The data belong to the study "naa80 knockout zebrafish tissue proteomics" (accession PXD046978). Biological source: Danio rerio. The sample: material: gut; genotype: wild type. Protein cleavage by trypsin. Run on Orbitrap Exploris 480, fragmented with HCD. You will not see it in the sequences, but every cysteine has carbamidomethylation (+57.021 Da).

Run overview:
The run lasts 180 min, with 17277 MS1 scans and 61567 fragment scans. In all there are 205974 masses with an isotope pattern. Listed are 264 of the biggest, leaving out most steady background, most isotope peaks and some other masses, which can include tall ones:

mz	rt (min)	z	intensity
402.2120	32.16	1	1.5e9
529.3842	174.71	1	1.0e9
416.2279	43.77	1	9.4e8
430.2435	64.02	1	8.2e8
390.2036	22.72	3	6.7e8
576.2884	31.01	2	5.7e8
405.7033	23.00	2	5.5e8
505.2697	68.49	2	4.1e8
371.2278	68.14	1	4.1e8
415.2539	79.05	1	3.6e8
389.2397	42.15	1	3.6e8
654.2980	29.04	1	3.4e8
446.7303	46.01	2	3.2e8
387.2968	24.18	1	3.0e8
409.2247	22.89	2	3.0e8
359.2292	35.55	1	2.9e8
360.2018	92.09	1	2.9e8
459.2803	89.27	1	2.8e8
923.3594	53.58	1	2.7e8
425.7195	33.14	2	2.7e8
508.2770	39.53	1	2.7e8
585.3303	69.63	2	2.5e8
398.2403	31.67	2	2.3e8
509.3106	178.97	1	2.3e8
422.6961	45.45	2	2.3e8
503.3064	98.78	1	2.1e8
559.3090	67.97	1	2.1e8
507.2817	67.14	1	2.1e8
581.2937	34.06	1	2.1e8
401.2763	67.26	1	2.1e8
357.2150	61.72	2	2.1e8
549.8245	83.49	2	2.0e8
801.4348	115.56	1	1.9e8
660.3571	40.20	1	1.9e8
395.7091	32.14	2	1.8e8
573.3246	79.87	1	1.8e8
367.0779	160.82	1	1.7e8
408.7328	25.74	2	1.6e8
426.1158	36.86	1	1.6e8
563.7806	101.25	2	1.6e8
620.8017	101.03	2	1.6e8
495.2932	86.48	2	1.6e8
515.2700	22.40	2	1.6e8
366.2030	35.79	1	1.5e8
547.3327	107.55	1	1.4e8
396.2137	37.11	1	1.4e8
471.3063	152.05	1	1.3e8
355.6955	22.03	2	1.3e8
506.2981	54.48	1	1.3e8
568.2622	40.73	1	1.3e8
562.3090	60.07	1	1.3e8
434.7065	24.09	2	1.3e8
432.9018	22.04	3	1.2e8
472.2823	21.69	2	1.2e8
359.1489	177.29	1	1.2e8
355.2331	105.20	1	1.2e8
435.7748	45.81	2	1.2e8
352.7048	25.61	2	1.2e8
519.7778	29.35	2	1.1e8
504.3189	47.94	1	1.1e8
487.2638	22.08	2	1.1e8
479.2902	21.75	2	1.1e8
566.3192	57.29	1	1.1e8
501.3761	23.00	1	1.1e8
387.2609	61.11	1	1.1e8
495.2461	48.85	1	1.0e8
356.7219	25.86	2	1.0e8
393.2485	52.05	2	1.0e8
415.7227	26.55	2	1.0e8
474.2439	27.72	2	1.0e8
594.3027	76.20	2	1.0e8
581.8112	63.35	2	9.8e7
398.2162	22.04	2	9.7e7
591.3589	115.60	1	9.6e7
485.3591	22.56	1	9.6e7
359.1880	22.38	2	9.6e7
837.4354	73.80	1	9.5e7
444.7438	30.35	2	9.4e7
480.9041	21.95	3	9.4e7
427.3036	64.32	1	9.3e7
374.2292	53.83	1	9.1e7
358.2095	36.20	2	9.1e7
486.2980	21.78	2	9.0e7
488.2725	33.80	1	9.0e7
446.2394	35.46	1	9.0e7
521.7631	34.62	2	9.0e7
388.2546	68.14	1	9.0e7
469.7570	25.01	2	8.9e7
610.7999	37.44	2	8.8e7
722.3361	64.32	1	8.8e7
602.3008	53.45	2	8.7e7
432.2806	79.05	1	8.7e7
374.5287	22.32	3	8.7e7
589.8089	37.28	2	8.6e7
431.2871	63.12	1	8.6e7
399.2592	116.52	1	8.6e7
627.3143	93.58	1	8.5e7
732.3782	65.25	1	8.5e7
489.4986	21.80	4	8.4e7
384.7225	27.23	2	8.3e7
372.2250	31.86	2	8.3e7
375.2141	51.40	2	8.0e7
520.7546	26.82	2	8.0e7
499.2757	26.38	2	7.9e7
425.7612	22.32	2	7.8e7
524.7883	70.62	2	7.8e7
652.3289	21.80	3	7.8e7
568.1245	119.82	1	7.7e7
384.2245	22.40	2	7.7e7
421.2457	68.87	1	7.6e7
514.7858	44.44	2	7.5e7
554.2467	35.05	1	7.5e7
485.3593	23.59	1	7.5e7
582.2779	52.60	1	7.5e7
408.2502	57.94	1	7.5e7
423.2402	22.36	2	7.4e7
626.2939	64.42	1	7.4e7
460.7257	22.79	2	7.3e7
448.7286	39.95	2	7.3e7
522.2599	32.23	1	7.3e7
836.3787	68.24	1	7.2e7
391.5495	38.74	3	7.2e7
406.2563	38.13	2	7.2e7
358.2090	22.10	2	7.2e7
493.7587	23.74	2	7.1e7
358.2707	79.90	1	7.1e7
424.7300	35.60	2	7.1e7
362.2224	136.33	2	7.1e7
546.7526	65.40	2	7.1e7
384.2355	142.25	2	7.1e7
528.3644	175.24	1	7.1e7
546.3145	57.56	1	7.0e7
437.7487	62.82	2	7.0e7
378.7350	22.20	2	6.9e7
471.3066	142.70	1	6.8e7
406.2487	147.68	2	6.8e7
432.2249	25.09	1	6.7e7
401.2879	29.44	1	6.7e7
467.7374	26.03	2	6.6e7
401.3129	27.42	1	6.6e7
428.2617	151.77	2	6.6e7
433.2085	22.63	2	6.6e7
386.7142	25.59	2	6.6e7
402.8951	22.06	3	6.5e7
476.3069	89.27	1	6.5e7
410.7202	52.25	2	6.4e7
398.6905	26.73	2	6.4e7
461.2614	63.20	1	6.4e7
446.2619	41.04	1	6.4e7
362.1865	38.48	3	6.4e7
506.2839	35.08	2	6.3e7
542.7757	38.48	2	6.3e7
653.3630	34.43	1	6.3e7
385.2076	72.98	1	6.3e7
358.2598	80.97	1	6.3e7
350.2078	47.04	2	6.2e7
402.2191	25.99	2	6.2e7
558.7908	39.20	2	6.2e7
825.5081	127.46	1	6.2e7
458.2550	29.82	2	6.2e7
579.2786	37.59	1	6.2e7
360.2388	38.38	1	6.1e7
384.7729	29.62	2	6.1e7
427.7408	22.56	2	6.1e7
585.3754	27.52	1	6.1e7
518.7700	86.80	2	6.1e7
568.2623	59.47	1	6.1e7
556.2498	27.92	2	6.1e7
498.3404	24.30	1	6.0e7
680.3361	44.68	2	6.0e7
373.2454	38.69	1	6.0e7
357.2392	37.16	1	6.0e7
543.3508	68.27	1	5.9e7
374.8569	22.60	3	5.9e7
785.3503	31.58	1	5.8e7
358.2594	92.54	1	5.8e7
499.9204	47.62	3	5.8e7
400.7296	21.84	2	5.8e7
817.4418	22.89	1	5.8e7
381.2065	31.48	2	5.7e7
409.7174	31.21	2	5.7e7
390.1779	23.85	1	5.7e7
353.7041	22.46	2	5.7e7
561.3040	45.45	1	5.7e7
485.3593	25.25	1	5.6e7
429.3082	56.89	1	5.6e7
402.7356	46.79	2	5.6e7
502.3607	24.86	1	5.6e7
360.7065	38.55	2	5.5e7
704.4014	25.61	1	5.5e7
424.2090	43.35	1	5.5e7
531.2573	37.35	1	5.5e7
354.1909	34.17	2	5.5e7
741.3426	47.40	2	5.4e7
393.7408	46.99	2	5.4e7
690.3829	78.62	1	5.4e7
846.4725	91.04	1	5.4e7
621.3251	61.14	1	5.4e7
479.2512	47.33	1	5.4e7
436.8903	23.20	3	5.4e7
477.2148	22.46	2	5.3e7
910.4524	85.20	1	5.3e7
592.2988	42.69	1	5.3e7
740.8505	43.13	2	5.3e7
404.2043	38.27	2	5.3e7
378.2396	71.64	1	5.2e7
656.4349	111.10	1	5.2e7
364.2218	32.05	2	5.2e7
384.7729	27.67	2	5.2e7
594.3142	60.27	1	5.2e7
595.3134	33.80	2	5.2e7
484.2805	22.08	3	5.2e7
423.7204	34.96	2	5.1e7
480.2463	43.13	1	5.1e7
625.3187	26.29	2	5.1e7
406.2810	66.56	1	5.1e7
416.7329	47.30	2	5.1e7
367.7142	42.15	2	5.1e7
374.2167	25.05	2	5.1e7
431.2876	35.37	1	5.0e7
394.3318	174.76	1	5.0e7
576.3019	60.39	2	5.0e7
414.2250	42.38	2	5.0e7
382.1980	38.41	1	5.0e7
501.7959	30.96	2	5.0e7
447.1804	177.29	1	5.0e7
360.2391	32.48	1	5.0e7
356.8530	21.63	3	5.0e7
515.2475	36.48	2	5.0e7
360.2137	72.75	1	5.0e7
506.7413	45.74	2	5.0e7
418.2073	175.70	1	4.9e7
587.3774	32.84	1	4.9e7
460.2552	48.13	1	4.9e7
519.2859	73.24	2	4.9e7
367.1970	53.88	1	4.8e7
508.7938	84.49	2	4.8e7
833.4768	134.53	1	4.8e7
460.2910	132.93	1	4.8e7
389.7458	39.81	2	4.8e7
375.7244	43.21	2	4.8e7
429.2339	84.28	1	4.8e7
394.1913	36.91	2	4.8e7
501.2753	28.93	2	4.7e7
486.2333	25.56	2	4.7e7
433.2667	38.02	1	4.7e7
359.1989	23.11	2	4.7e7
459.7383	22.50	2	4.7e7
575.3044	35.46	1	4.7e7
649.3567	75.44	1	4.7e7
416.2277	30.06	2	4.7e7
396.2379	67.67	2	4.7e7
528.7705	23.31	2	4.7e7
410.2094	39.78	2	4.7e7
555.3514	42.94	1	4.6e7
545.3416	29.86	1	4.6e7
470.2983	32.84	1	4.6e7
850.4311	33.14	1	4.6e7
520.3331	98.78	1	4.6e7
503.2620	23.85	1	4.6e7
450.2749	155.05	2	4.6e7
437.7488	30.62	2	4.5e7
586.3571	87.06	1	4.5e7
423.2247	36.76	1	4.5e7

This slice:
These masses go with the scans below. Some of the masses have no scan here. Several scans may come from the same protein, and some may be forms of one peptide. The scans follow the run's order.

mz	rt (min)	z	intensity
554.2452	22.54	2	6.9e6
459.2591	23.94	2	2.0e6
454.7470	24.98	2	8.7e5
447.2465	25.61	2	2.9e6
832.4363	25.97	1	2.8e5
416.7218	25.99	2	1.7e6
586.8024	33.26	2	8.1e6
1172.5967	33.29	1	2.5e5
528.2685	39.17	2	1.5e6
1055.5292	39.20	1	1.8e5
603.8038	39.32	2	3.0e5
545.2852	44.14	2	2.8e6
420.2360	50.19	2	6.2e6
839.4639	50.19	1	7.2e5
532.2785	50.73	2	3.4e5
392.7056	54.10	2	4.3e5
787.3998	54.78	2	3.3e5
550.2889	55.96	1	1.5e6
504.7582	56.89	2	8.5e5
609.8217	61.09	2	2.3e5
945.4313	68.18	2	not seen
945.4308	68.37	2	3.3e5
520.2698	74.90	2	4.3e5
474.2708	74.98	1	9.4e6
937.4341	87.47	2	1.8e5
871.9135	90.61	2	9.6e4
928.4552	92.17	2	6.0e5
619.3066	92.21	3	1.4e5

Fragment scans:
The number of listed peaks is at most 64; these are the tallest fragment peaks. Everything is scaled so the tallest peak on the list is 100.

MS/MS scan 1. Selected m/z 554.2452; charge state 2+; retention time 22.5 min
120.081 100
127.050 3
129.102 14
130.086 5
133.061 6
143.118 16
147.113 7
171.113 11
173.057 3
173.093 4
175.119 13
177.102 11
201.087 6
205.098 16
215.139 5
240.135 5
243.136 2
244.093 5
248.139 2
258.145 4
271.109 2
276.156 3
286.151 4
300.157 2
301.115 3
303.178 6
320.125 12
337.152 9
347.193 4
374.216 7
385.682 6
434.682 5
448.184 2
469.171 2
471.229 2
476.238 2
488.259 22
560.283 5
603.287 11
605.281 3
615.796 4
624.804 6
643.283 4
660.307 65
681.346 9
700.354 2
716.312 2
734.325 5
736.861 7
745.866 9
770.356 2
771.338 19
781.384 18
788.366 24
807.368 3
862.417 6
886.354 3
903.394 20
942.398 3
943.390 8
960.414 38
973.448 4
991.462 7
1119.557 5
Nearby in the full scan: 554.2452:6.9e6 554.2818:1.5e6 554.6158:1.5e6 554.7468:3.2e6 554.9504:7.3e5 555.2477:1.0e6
Peaks accounted for: y1 = 175.119, y2 = 303.178, y3 = 374.216, y4 = 488.259, y5 = 603.287, y6 = 660.307, y7 = 788.366, y8 = 903.394, y9 = 960.414, b2 = 205.098, b3 = 320.125, b4 = 448.184, y2-NH3 = 286.151, y4-NH3 = 471.229, y6-NH3 = 643.283, y7-H2O = 770.356, y7-NH3 = 771.338, y7-H2O^2+ = 385.682, y9-H2O = 942.398, y9-NH3 = 943.390, a2 = 177.102, internal GD = 173.057, internal DQ = 244.093, internal GDQ = 301.115, immonium F = 120.081
Proposed peptide: FGDQGDNAQR (high, 99%)
Protein: glucuronosyltransferase (ugt1ab, F1R1P2)

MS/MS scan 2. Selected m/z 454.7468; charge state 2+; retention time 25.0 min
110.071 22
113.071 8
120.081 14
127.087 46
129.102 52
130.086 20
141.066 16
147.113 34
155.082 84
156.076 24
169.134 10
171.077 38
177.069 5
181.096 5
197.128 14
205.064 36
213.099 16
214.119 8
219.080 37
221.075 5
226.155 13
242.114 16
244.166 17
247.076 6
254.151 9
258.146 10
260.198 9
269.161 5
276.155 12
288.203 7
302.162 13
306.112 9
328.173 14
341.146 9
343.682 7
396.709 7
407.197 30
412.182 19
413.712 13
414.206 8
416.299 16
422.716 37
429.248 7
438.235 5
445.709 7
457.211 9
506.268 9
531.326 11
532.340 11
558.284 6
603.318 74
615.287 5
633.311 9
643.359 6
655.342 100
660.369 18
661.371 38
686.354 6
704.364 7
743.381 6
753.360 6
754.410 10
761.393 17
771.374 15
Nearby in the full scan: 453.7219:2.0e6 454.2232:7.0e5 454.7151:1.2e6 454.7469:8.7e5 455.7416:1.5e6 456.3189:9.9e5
Peaks accounted for: y1 = 147.113, y2 = 244.166, y4 = 429.248, y5 = 558.284, y6 = 655.342, y6^2+ = 328.173, y7 = 754.410, b2 = 155.082, b3 = 254.151, y1-H2O = 129.102, y1-NH3 = 130.086, a2 = 127.087, a3 = 226.155, internal PEN = 341.146, internal PENA = 412.182
Proposed peptide: GPVPENAPK (high, 99%)
Protein: glucuronosyltransferase (ugt1ab, F1R1P2)

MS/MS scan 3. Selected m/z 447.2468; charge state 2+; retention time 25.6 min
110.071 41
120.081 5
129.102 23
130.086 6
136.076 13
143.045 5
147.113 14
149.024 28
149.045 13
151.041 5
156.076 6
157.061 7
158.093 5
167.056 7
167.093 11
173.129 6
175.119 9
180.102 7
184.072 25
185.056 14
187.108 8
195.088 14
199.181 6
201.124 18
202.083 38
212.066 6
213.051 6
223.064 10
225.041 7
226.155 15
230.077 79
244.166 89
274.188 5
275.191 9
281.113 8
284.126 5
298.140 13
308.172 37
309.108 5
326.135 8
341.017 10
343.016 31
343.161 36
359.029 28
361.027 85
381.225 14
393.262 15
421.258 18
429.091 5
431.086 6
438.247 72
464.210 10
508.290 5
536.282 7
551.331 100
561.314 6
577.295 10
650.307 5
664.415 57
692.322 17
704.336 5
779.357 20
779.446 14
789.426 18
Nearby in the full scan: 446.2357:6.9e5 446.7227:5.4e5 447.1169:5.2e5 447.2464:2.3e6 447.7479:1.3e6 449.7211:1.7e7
Peaks accounted for: y1 = 147.113, y2 = 244.166, y3 = 381.225, y4 = 438.247, y5 = 551.331, y6 = 664.415, y7 = 779.446, b2 = 230.077, b3 = 343.161, y1-H2O = 129.102, y1-NH3 = 130.086, y2-H2O = 226.155, b2-H2O = 212.066, b2-NH3 = 213.051, b3-NH3 = 326.135, a2 = 202.083, internal GH-CO = 167.093, internal GH = 195.088, internal LGH = 308.172, internal LLGH = 421.258, immonium H = 110.071
Proposed peptide: NDLLGHPK (high, 99%)
Protein: glucuronosyltransferase (ugt1ab, F1R1P2)

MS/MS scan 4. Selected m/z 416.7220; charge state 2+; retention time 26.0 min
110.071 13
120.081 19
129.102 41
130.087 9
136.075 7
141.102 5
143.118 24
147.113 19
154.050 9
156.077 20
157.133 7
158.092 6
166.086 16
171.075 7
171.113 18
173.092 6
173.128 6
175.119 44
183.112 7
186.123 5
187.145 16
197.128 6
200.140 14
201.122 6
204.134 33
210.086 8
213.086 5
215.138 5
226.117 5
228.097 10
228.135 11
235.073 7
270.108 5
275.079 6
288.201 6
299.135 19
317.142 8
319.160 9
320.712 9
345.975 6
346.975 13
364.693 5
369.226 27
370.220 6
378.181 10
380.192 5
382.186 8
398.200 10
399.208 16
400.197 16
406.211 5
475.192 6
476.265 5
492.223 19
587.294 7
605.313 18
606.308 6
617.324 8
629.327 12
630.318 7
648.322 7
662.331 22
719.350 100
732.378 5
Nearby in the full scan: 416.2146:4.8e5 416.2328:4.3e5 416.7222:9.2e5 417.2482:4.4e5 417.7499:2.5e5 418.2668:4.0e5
Peaks accounted for: y1 = 147.113, y3 = 378.181, y4 = 492.223, y5 = 605.313, y6 = 662.331, y7 = 719.350, b2 = 171.113, b3 = 228.135, y1-H2O = 129.102, y1-NH3 = 130.087, y2-NH3 = 201.122, y4-NH3 = 475.192, a2 = 143.118, a3 = 200.140
Proposed peptide: IGGINCAK (high, 99%)
Protein: glucuronosyltransferase (ugt1ab, F1R1P2)

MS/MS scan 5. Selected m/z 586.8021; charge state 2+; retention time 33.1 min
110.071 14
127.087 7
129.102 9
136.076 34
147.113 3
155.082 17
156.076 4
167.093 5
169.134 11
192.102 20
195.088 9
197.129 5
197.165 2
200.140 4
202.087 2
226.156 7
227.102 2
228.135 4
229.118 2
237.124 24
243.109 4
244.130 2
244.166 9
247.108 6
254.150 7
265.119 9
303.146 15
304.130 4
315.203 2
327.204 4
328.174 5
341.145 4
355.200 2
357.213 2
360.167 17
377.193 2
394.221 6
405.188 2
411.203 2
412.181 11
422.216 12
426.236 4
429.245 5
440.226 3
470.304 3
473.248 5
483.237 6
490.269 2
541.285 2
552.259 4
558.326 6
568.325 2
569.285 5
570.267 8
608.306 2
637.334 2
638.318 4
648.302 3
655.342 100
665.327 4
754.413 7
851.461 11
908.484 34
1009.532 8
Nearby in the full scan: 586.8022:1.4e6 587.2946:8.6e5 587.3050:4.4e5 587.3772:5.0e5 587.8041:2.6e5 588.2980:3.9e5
Compared with scan 2, the neutral mass is about 264.11 Da heavier. Shared peaks include scan 2's y1, y2, y4, y6, y6^2+ and y7.
Peaks accounted for: y1 = 147.113, y2 = 244.166, y3 = 315.203, y4 = 429.245, y6 = 655.342, y6^2+ = 328.174, y7 = 754.413, y8 = 851.461, y8^2+ = 426.236, y9 = 908.484, y10 = 1009.532, b2 = 265.119, y1-H2O = 129.102, y2-H2O = 226.156, y6-H2O = 637.334, y6-NH3 = 638.318, b2-H2O = 247.108, b3-H2O = 304.130, a2 = 237.124, internal GP-CO = 127.087, internal GP = 155.082, internal PV-CO = 169.134, internal PV = 197.129, internal PE = 227.102, internal GPV = 254.150, internal PEN = 341.145, internal TGPV = 355.200, internal PENA = 412.181, internal PVPENA = 608.306, immonium Y = 136.076
Proposed peptide: YTGPVPENAPK (high, 99%)
Protein: glucuronosyltransferase (ugt1ab, F1R1P2)

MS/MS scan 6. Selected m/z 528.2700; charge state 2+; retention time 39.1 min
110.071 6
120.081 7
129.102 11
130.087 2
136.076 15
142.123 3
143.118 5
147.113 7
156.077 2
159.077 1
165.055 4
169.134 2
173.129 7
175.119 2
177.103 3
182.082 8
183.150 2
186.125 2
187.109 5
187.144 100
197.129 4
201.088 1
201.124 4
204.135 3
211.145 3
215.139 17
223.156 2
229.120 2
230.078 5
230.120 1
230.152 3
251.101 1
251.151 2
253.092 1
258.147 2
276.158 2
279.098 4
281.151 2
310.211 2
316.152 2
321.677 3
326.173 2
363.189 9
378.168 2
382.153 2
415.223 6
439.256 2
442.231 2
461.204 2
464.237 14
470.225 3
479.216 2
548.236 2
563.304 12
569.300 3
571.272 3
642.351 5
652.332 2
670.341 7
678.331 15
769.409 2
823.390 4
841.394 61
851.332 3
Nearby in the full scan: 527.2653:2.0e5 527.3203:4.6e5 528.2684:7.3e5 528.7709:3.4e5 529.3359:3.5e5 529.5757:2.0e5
Peaks accounted for: y1 = 147.113, y2 = 276.158, y3 = 363.189, y4 = 464.237, y5 = 563.304, y6 = 678.331, y7 = 841.394, b2 = 215.139, y1-H2O = 129.102, y1-NH3 = 130.087, y2-H2O = 258.147, y7-H2O = 823.390, b2-H2O = 197.129, a2 = 187.144, internal VT-CO = 173.129, internal VT = 201.124, internal YD-CO = 251.101, internal YD = 279.098, internal DVT = 316.152, internal YDV = 378.168, internal YDVT = 479.216, immonium Y = 136.076
Proposed peptide: TIYDVTSEK (high, 99%)
Protein: glucuronosyltransferase (ugt1ab, F1R1P2)

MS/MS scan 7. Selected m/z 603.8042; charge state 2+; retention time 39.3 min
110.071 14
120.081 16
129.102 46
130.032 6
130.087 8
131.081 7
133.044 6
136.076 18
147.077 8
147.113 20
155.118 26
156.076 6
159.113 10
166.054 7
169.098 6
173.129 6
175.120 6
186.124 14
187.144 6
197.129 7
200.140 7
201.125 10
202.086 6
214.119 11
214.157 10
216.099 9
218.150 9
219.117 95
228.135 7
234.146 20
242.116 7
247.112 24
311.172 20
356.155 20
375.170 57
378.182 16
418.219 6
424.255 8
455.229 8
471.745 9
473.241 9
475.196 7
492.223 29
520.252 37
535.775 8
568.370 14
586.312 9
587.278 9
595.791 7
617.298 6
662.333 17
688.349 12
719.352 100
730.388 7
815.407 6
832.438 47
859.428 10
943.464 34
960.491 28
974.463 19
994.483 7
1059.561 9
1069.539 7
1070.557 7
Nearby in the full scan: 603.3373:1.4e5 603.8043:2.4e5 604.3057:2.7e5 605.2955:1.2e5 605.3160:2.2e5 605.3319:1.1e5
Against scan 4, the neutral mass is about 374.16 Da heavier. Shared peaks include scan 4's y1, y3, y4, y6 and y7.
Peaks accounted for: y1 = 147.113, y2 = 218.150, y3 = 378.182, y4 = 492.223, y6 = 662.333, y7 = 719.352, y8 = 832.438, y9 = 960.491, y10 = 1059.561, b2 = 247.112, b3 = 375.170, y1-H2O = 129.102, y1-NH3 = 130.087, y2-H2O = 200.140, y2-NH3 = 201.125, y4-NH3 = 475.196, y8-NH3 = 815.407, y9-NH3 = 943.464, b3-CH4SO = 311.172, b4-CH4SO = 424.255, a2 = 219.117, internal VQ = 228.135, immonium C(cam) = 133.044
Proposed peptide: M[Oxidation]VQIGGINCAK (high, 99%)
Protein: glucuronosyltransferase (ugt1ab, F1R1P2)

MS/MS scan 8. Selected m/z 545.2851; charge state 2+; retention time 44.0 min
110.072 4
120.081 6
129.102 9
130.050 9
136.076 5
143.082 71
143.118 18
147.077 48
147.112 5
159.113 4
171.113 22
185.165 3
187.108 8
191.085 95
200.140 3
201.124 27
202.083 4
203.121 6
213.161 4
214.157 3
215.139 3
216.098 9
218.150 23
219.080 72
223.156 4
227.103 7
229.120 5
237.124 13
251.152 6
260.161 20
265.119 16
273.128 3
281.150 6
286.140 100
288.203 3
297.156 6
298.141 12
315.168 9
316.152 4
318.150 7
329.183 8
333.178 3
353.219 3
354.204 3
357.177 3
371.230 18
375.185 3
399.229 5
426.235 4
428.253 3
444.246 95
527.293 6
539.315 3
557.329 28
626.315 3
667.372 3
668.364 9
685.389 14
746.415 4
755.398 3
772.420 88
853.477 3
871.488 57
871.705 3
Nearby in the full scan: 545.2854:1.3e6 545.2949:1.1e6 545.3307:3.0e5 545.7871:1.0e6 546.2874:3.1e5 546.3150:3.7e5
Peaks accounted for: y1 = 147.112, y2 = 218.150, y4 = 444.246, y5 = 557.329, y6 = 685.389, y7 = 772.420, y8 = 871.488, b2 = 219.080, b3 = 318.150, y1-H2O = 129.102, y2-H2O = 200.140, y2-NH3 = 201.124, y3-H2O = 329.183, y4-H2O = 426.235, y5-H2O = 539.315, y6-H2O = 667.372, y6-NH3 = 668.364, y7-NH3 = 755.398, y8-H2O = 853.477, a2 = 191.085, internal VS-CO = 159.113, internal VS = 187.108, internal SQ = 216.098, internal PE = 227.103, internal VSQ-H2O = 297.156, internal PEA = 298.141, internal VSQ = 315.168, internal VSQL = 428.253
Proposed peptide: SMVSQLPEAK (high, 99%)
Protein: glucuronosyltransferase (ugt1ab, F1R1P2)

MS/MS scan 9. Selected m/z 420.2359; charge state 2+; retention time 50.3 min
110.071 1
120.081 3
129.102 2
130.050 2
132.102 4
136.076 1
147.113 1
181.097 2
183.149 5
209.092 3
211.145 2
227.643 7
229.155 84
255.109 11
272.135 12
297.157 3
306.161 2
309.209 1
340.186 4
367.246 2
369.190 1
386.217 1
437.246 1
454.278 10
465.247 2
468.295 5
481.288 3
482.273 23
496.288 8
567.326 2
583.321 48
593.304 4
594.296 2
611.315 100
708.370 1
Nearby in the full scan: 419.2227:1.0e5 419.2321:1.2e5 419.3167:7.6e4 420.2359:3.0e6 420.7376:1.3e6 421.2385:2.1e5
Peaks accounted for: y1 = 132.102, y2 = 229.155, b2 = 272.135, b3 = 369.190, b4 = 482.273, b5 = 611.315, b5^2+ = 306.161, b6 = 708.370, y2-H2O = 211.145, y3-H2O = 340.186, b2-NH3 = 255.109, b4-NH3 = 465.247, b5-H2O = 593.304, b5-H2O^2+ = 297.157, a4 = 454.278, a5 = 583.321, internal RPI = 367.246, internal RPIE = 496.288
Proposed peptide: DRPIEPL (high, 98%)
Protein: glucuronosyltransferase (ugt1ab, F1R1P2)

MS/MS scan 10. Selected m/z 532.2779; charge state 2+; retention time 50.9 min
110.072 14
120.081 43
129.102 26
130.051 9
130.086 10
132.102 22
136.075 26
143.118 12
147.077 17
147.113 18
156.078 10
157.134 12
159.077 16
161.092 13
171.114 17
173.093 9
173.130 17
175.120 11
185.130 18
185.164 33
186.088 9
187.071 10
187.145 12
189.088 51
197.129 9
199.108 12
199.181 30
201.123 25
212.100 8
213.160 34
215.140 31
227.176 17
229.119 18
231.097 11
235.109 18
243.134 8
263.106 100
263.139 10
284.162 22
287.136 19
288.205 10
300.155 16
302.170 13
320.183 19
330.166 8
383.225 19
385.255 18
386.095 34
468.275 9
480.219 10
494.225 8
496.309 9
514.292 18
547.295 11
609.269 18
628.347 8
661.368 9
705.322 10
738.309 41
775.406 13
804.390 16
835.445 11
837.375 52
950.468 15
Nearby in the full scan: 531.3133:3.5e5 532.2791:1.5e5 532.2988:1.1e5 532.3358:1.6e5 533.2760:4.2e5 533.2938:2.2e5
Peaks accounted for: y1 = 175.120, y4 = 480.219, y5 = 609.269, y6 = 738.309, y7 = 837.375, y8 = 950.468, b2 = 227.176, a2 = 199.181
Proposed peptide: ILVEEMSSR (fairly high, 95%)
Protein: glucuronosyltransferase (ugt1ab, F1R1P2)

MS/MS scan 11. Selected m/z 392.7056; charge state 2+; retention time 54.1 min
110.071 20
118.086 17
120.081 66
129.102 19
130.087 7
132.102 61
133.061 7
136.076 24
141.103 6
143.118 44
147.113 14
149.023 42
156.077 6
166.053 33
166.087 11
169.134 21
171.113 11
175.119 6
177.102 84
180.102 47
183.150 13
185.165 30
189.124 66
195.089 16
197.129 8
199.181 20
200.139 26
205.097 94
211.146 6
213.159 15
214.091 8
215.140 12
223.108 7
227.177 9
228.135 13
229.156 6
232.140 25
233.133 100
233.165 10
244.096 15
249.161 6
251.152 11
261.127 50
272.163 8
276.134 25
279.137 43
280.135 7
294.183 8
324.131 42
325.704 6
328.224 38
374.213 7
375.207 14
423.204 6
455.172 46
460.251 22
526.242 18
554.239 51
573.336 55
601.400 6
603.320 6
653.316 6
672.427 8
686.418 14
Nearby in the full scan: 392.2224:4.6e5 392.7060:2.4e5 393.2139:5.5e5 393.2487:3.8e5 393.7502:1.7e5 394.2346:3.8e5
Peaks accounted for: y1 = 132.102, b2 = 195.089, b3 = 324.131, b4 = 455.172, b5 = 554.239, b6 = 653.316, y2-H2O = 213.159, a5 = 526.242, immonium H = 110.071
Proposed peptide: GHEMVVL (fairly high, 95%)
Protein: glucuronosyltransferase (ugt1ab, F1R1P2)

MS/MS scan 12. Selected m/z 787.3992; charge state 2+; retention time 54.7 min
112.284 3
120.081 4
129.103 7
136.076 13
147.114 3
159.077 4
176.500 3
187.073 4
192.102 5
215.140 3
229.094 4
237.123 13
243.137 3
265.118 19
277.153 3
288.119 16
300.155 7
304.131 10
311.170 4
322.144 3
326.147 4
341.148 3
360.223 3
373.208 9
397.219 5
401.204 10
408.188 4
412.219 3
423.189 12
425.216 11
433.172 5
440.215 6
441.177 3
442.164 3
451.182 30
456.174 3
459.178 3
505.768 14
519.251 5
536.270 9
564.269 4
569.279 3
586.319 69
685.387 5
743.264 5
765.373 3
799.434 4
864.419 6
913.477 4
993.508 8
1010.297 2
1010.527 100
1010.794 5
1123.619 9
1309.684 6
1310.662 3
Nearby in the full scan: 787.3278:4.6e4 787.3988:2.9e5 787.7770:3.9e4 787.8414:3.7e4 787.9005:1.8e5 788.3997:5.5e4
Peaks accounted for: y1 = 147.114, y3 = 360.223, y5 = 586.319, y6 = 685.387, y7 = 799.434, y8 = 913.477, y9 = 1010.527, y9^2+ = 505.768, y10 = 1123.619, y12 = 1309.684, b2 = 265.118, b3 = 322.144, b4 = 451.182, b5 = 564.269, y1-H2O = 129.103, y9-NH3 = 993.508, b3-H2O = 304.131, b4-H2O = 433.172, a2 = 237.123, a4 = 423.189, a5 = 536.270, internal TG = 159.077, internal GE = 187.073, internal EI-CO = 215.140, internal NN = 229.094, internal EI = 243.137, internal TGE = 288.119, internal GEI = 300.155, internal NVP = 311.170, internal PNN = 326.147, internal PEN = 341.148, internal TGEI = 401.204, internal PNNV = 425.216, internal NVPE = 440.215, immonium Y = 136.076
Proposed peptide: YTGEIPNNVPENVK (high, 99%)
Protein: a variant or close relative of glucuronosyltransferase (ugt1ab, F1R1P2)

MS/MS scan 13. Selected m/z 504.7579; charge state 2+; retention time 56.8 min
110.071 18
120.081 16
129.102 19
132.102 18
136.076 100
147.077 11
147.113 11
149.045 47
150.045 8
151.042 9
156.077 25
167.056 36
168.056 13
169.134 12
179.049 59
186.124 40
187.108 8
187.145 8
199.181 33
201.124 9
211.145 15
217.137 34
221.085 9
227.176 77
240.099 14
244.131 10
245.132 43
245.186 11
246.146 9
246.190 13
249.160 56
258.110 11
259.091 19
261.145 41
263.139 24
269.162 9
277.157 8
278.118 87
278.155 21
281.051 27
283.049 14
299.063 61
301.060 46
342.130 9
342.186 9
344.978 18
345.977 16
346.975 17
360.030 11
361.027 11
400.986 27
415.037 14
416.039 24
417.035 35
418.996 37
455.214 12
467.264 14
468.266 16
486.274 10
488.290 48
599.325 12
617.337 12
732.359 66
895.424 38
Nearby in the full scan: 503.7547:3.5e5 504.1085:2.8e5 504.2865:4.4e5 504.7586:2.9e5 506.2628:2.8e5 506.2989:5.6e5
Peaks accounted for: y1 = 147.113, y2 = 278.155, y4 = 488.290, y5 = 617.337, y6 = 732.359, y7 = 895.424, b2 = 277.157, y1-H2O = 129.102, y5-H2O = 599.325, a2 = 249.160, internal DEP = 342.130, internal PLM = 342.186, internal DEPL = 455.214, immonium Y = 136.076
Proposed peptide: LYDEPLMK (high, 99%)
Protein: glucuronosyltransferase (ugt1ab, F1R1P2)

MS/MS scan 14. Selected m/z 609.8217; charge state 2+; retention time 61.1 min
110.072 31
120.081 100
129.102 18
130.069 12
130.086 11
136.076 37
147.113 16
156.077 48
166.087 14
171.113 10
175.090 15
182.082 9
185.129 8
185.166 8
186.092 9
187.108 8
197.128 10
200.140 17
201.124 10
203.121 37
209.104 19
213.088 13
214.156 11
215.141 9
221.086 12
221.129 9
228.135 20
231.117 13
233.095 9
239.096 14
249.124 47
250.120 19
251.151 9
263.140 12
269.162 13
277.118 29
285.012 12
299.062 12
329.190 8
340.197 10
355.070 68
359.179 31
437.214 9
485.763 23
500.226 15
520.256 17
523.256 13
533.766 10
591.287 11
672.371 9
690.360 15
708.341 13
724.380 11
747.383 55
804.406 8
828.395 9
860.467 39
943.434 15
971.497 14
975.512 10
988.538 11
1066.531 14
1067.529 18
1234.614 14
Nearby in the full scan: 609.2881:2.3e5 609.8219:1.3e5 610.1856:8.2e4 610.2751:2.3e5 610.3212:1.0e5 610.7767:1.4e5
Peaks accounted for: y1 = 147.113, y4 = 520.256, y6 = 690.360, y7 = 747.383, y8 = 860.467, b2 = 231.117, b3 = 359.179, y1-H2O = 129.102, y1-NH3 = 130.086, y9-NH3 = 971.497, a2 = 203.121, internal IGG = 228.135
Proposed peptide: MVQIGGINCVK (high, 99%)
Protein: a variant or close relative of glucuronosyltransferase (ugt1ab, F1R1P2)

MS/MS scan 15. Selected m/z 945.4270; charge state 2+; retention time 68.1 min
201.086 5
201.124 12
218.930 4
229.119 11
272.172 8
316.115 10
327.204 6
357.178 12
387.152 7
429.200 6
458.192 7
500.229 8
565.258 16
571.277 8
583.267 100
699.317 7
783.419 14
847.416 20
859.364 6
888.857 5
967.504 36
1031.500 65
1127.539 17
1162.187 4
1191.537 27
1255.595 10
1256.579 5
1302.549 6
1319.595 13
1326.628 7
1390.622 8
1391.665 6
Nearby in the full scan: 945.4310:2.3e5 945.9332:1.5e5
Peaks accounted for: y2 = 272.172, y7 = 847.416, y9 = 1031.500, y10 = 1191.537, y11 = 1319.595, y12 = 1390.622, b2 = 229.119, b4 = 429.200, b5 = 500.229, b6 = 571.277, b8 = 859.364, y7-CH4SO = 783.419, y9-CH4SO = 967.504, y10-CH4SO = 1127.539, y11-CH4SO = 1255.595, y11-NH3 = 1302.549, y12-CH4SO = 1326.628, a2 = 201.124, internal EA = 201.086, internal DEA = 316.115, internal DEAA = 387.152
Proposed peptide: LDEAAAQCPSPPSFM[Oxidation]PR (fairly high, 90%)
Protein: a variant or close relative of glucuronosyltransferase (ugt1ab, F1R1P2)

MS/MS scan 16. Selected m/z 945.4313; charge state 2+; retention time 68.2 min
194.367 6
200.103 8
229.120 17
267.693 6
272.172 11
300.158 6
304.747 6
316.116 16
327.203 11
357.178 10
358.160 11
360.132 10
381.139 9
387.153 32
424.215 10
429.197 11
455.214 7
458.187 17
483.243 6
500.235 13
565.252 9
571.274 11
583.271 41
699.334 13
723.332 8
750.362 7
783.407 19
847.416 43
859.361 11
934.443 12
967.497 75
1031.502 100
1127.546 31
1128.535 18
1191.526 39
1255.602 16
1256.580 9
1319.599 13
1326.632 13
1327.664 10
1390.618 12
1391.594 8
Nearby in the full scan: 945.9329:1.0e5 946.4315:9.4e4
Same precursor as scan 15 and at about the same time. The peaks in common include scan 15's b6, b8, y2, y7, y9, y10, y11 and y12.
Peaks accounted for: y2 = 272.172, y6 = 750.362, y7 = 847.416, y8 = 934.443, y9 = 1031.502, y10 = 1191.526, y11 = 1319.599, y12 = 1390.618, b2 = 229.120, b3 = 358.160, b4 = 429.197, b5 = 500.235, b6 = 571.274, b7 = 699.334, b8 = 859.361, y9-CH4SO = 967.497, y12-CH4SO = 1326.632, internal AQ = 200.103, internal DEA = 316.116, internal AQC = 360.132, internal DEAA = 387.153
Proposed peptide: LDEAAAQCPSPPSFM[Oxidation]PR (high, 99%)
Protein: a variant or close relative of glucuronosyltransferase (ugt1ab, F1R1P2)

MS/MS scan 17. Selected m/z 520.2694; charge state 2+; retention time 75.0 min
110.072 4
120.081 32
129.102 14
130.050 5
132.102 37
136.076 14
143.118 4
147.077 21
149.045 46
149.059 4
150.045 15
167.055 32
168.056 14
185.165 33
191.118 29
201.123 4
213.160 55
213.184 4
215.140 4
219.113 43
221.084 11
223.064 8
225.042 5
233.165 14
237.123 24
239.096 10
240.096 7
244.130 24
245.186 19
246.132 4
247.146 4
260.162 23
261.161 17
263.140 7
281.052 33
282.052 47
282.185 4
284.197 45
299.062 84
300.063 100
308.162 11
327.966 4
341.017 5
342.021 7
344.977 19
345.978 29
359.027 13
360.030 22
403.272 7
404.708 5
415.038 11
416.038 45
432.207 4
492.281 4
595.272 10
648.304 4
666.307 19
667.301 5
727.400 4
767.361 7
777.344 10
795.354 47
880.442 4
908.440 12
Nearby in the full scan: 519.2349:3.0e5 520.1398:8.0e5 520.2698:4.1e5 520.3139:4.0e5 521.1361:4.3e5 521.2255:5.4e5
Peaks accounted for: y1 = 132.102, y2 = 245.186, b2 = 244.130, b4 = 432.207, b5 = 595.272, b6 = 666.307, b7 = 795.354, b8 = 908.440, b6-H2O = 648.304, b7-H2O = 777.344, a7 = 767.361, a8 = 880.442, immonium Y = 136.076
Proposed peptide: KDTSYAELL (high, 99%)
Protein: glucuronosyltransferase (ugt1ab, F1R1P2)

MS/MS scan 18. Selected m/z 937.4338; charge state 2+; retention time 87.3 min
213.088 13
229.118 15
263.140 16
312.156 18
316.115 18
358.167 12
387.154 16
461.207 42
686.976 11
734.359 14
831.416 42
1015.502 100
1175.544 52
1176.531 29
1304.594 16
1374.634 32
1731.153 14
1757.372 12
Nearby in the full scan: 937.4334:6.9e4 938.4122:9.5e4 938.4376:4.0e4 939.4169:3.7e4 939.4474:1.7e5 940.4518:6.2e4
Against scan 15, this peptide measures about 15.99 Da lighter. Shared peaks include that scan's b2. Shifted by that mass: scan 15's y7 to 831.416, y9 to 1015.502, y10 to 1175.544, y12 to 1374.634.
Peaks accounted for: y6 = 734.359, y7 = 831.416, y9 = 1015.502, y10 = 1175.544, y12 = 1374.634, b2 = 229.118, b3 = 358.167, internal DEA = 316.115
Proposed peptide: LDEAAAQCPSPPSFMPR (fairly high, 90%)
Protein: a variant or close relative of glucuronosyltransferase (ugt1ab, F1R1P2)

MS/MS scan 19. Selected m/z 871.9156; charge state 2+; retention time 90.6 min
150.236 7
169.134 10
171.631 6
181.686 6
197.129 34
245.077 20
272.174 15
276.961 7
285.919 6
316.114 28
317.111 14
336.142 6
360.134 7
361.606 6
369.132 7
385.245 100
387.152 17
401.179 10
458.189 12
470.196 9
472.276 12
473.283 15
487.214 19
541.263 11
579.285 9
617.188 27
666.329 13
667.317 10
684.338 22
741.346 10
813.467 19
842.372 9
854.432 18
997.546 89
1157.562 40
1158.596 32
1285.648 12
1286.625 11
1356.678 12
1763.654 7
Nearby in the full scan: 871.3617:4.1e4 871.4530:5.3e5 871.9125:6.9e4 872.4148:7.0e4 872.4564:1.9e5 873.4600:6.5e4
Peaks accounted for: y2 = 272.174, y7 = 813.467, y9 = 997.546, y10 = 1157.562, y10^2+ = 579.285, y11 = 1285.648, y12 = 1356.678, b2 = 245.077, b3 = 316.114, b4 = 387.152, b5 = 458.189, internal AQC = 360.134
Proposed peptide: DEAAAQCPSPPSFIPR (high, 99%)
Protein: glucuronosyltransferase (ugt1ab, F1R1P2)

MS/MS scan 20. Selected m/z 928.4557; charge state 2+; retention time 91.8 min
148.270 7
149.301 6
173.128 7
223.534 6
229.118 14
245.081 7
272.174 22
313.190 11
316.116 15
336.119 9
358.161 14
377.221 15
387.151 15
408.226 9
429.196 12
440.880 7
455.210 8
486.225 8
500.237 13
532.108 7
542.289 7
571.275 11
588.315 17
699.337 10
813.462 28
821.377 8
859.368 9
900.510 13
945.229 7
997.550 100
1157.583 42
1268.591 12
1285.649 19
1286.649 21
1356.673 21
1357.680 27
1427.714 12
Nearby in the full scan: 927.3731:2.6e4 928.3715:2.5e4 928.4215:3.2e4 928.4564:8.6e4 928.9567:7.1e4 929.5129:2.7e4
Compared with scan 19, this peptide measures about 113.08 Da heavier. Recurring here: that scan's y2, y7, y9, y10, y11 and y12. Moved by the same mass: scan 19's b2 to 358.161 (b3 here), b3 to 429.196 (b4 here), b4 to 500.237 (b5 here), b5 to 571.275 (b6 here).
Peaks accounted for: y2 = 272.174, y7 = 813.462, y8 = 900.510, y9 = 997.550, y10 = 1157.583, y11 = 1285.649, y12 = 1356.673, y13 = 1427.714, b2 = 229.118, b3 = 358.161, b4 = 429.196, b5 = 500.237, b6 = 571.275, b7 = 699.337, b8 = 859.368, y11-NH3 = 1268.591, internal DEA = 316.116, internal DEAA = 387.151, y11 iso1 = 1286.649, y12 iso1 = 1357.680
Proposed peptide: LDEAAAQCPSPPSFIPR (high, 99%)
Protein: glucuronosyltransferase (ugt1ab, F1R1P2)

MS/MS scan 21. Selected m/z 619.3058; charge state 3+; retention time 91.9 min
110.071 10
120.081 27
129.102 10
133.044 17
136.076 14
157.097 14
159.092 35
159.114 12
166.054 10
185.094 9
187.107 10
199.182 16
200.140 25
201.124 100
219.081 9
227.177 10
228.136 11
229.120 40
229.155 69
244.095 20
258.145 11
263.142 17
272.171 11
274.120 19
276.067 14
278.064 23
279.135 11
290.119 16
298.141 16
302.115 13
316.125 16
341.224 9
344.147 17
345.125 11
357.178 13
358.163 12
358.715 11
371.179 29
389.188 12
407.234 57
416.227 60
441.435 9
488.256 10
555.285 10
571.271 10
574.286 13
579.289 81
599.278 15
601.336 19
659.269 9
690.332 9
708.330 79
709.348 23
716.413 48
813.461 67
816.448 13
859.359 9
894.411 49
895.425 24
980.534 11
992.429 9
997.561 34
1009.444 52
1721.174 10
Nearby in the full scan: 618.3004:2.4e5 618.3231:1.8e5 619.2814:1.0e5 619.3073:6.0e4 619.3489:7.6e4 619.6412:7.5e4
The same neutral mass as scan 20, at another charge and at about the same time. Shared peaks include that scan's b2, b3, b6, b8, y2, y7 and y9.
Peaks accounted for: y2 = 272.171, y6 = 716.413, y6^2+ = 358.715, y7 = 813.461, y7^2+ = 407.234, y9 = 997.561, y10^2+ = 579.289, b2 = 229.120, b3 = 358.163, b6 = 571.271, b8 = 859.359, y5-H2O = 601.336, y9-NH3 = 980.534, a2 = 201.124, internal CPS = 345.125, immonium F = 120.081, immonium C(cam) = 133.044
Proposed peptide: LDEAAAQCPSPPSFIPR (high, 99%)
Protein: glucuronosyltransferase (ugt1ab, F1R1P2)

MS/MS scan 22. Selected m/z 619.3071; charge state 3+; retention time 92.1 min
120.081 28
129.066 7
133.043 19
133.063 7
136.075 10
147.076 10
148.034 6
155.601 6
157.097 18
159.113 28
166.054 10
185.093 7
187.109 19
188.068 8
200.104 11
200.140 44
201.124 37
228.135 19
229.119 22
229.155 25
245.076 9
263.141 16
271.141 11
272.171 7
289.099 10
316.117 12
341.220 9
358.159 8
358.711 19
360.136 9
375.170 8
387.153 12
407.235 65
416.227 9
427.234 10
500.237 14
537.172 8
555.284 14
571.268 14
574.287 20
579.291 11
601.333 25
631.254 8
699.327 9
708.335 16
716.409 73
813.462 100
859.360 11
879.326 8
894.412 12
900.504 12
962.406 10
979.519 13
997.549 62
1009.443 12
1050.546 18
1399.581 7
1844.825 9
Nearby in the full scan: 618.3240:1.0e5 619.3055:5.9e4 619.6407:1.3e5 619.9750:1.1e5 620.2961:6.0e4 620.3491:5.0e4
The same neutral mass as scan 20, in a different charge state and at about the same time. The peaks in common include that scan's b5, b6, b7, b8, y2, y7, y8 and y9.
Peaks accounted for: y2 = 272.171, y6 = 716.409, y6^2+ = 358.711, y7 = 813.462, y7^2+ = 407.235, y8 = 900.504, y9 = 997.549, y10^2+ = 579.291, b2 = 229.119, b3 = 358.159, b5 = 500.237, b6 = 571.268, b7 = 699.327, b8 = 859.360, a2 = 201.124, internal PS-CO = 157.097, internal PS = 185.093, internal AQ = 200.104, internal DE = 245.076, internal AAQ = 271.141, internal QC = 289.099, internal AQC = 360.136, internal DEAA = 387.153, immonium F = 120.081, immonium C(cam) = 133.043
Proposed peptide: LDEAAAQCPSPPSFIPR (high, 99%)
Protein: glucuronosyltransferase (ugt1ab, F1R1P2)

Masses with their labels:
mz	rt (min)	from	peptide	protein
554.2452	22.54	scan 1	FGDQGDNAQR	ugt1ab
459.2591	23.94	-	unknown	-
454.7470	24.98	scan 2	GPVPENAPK	ugt1ab
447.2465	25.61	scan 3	NDLLGHPK	ugt1ab
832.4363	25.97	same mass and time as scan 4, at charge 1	IGGINCAK	ugt1ab
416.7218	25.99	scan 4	IGGINCAK	ugt1ab
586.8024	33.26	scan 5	YTGPVPENAPK	ugt1ab
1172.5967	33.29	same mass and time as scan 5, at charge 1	YTGPVPENAPK	ugt1ab
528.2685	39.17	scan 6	TIYDVTSEK	ugt1ab
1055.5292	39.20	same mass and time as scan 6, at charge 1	TIYDVTSEK	ugt1ab
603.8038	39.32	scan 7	M[Oxidation]VQIGGINCAK	ugt1ab
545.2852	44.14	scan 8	SMVSQLPEAK	ugt1ab
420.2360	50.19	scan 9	DRPIEPL	ugt1ab
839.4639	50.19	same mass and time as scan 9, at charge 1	DRPIEPL	ugt1ab
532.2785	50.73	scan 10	ILVEEMSSR	ugt1ab
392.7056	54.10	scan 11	GHEMVVL	ugt1ab
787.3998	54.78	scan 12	YTGEIPNNVPENVK	a variant or close relative of ugt1ab
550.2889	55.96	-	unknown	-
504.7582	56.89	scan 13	LYDEPLMK	ugt1ab
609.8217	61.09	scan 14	MVQIGGINCVK	a variant or close relative of ugt1ab
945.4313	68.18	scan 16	LDEAAAQCPSPPSFM[Oxidation]PR	a variant or close relative of ugt1ab
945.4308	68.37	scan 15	LDEAAAQCPSPPSFM[Oxidation]PR	a variant or close relative of ugt1ab
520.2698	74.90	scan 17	KDTSYAELL	ugt1ab
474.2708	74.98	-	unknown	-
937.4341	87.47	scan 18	LDEAAAQCPSPPSFMPR	a variant or close relative of ugt1ab
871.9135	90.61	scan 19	DEAAAQCPSPPSFIPR	ugt1ab
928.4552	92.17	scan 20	LDEAAAQCPSPPSFIPR	ugt1ab
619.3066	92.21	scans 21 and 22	LDEAAAQCPSPPSFIPR	ugt1ab

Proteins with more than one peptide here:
- Scans 1, 2, 3, 4, 5, 6, 7, 8, 9, 10, 11, 12, 13, 14, 15, 16, 17, 18, 19, 20, 21 and 22: 18 peptides of glucuronosyltransferase (ugt1ab, F1R1P2) or of its close relatives.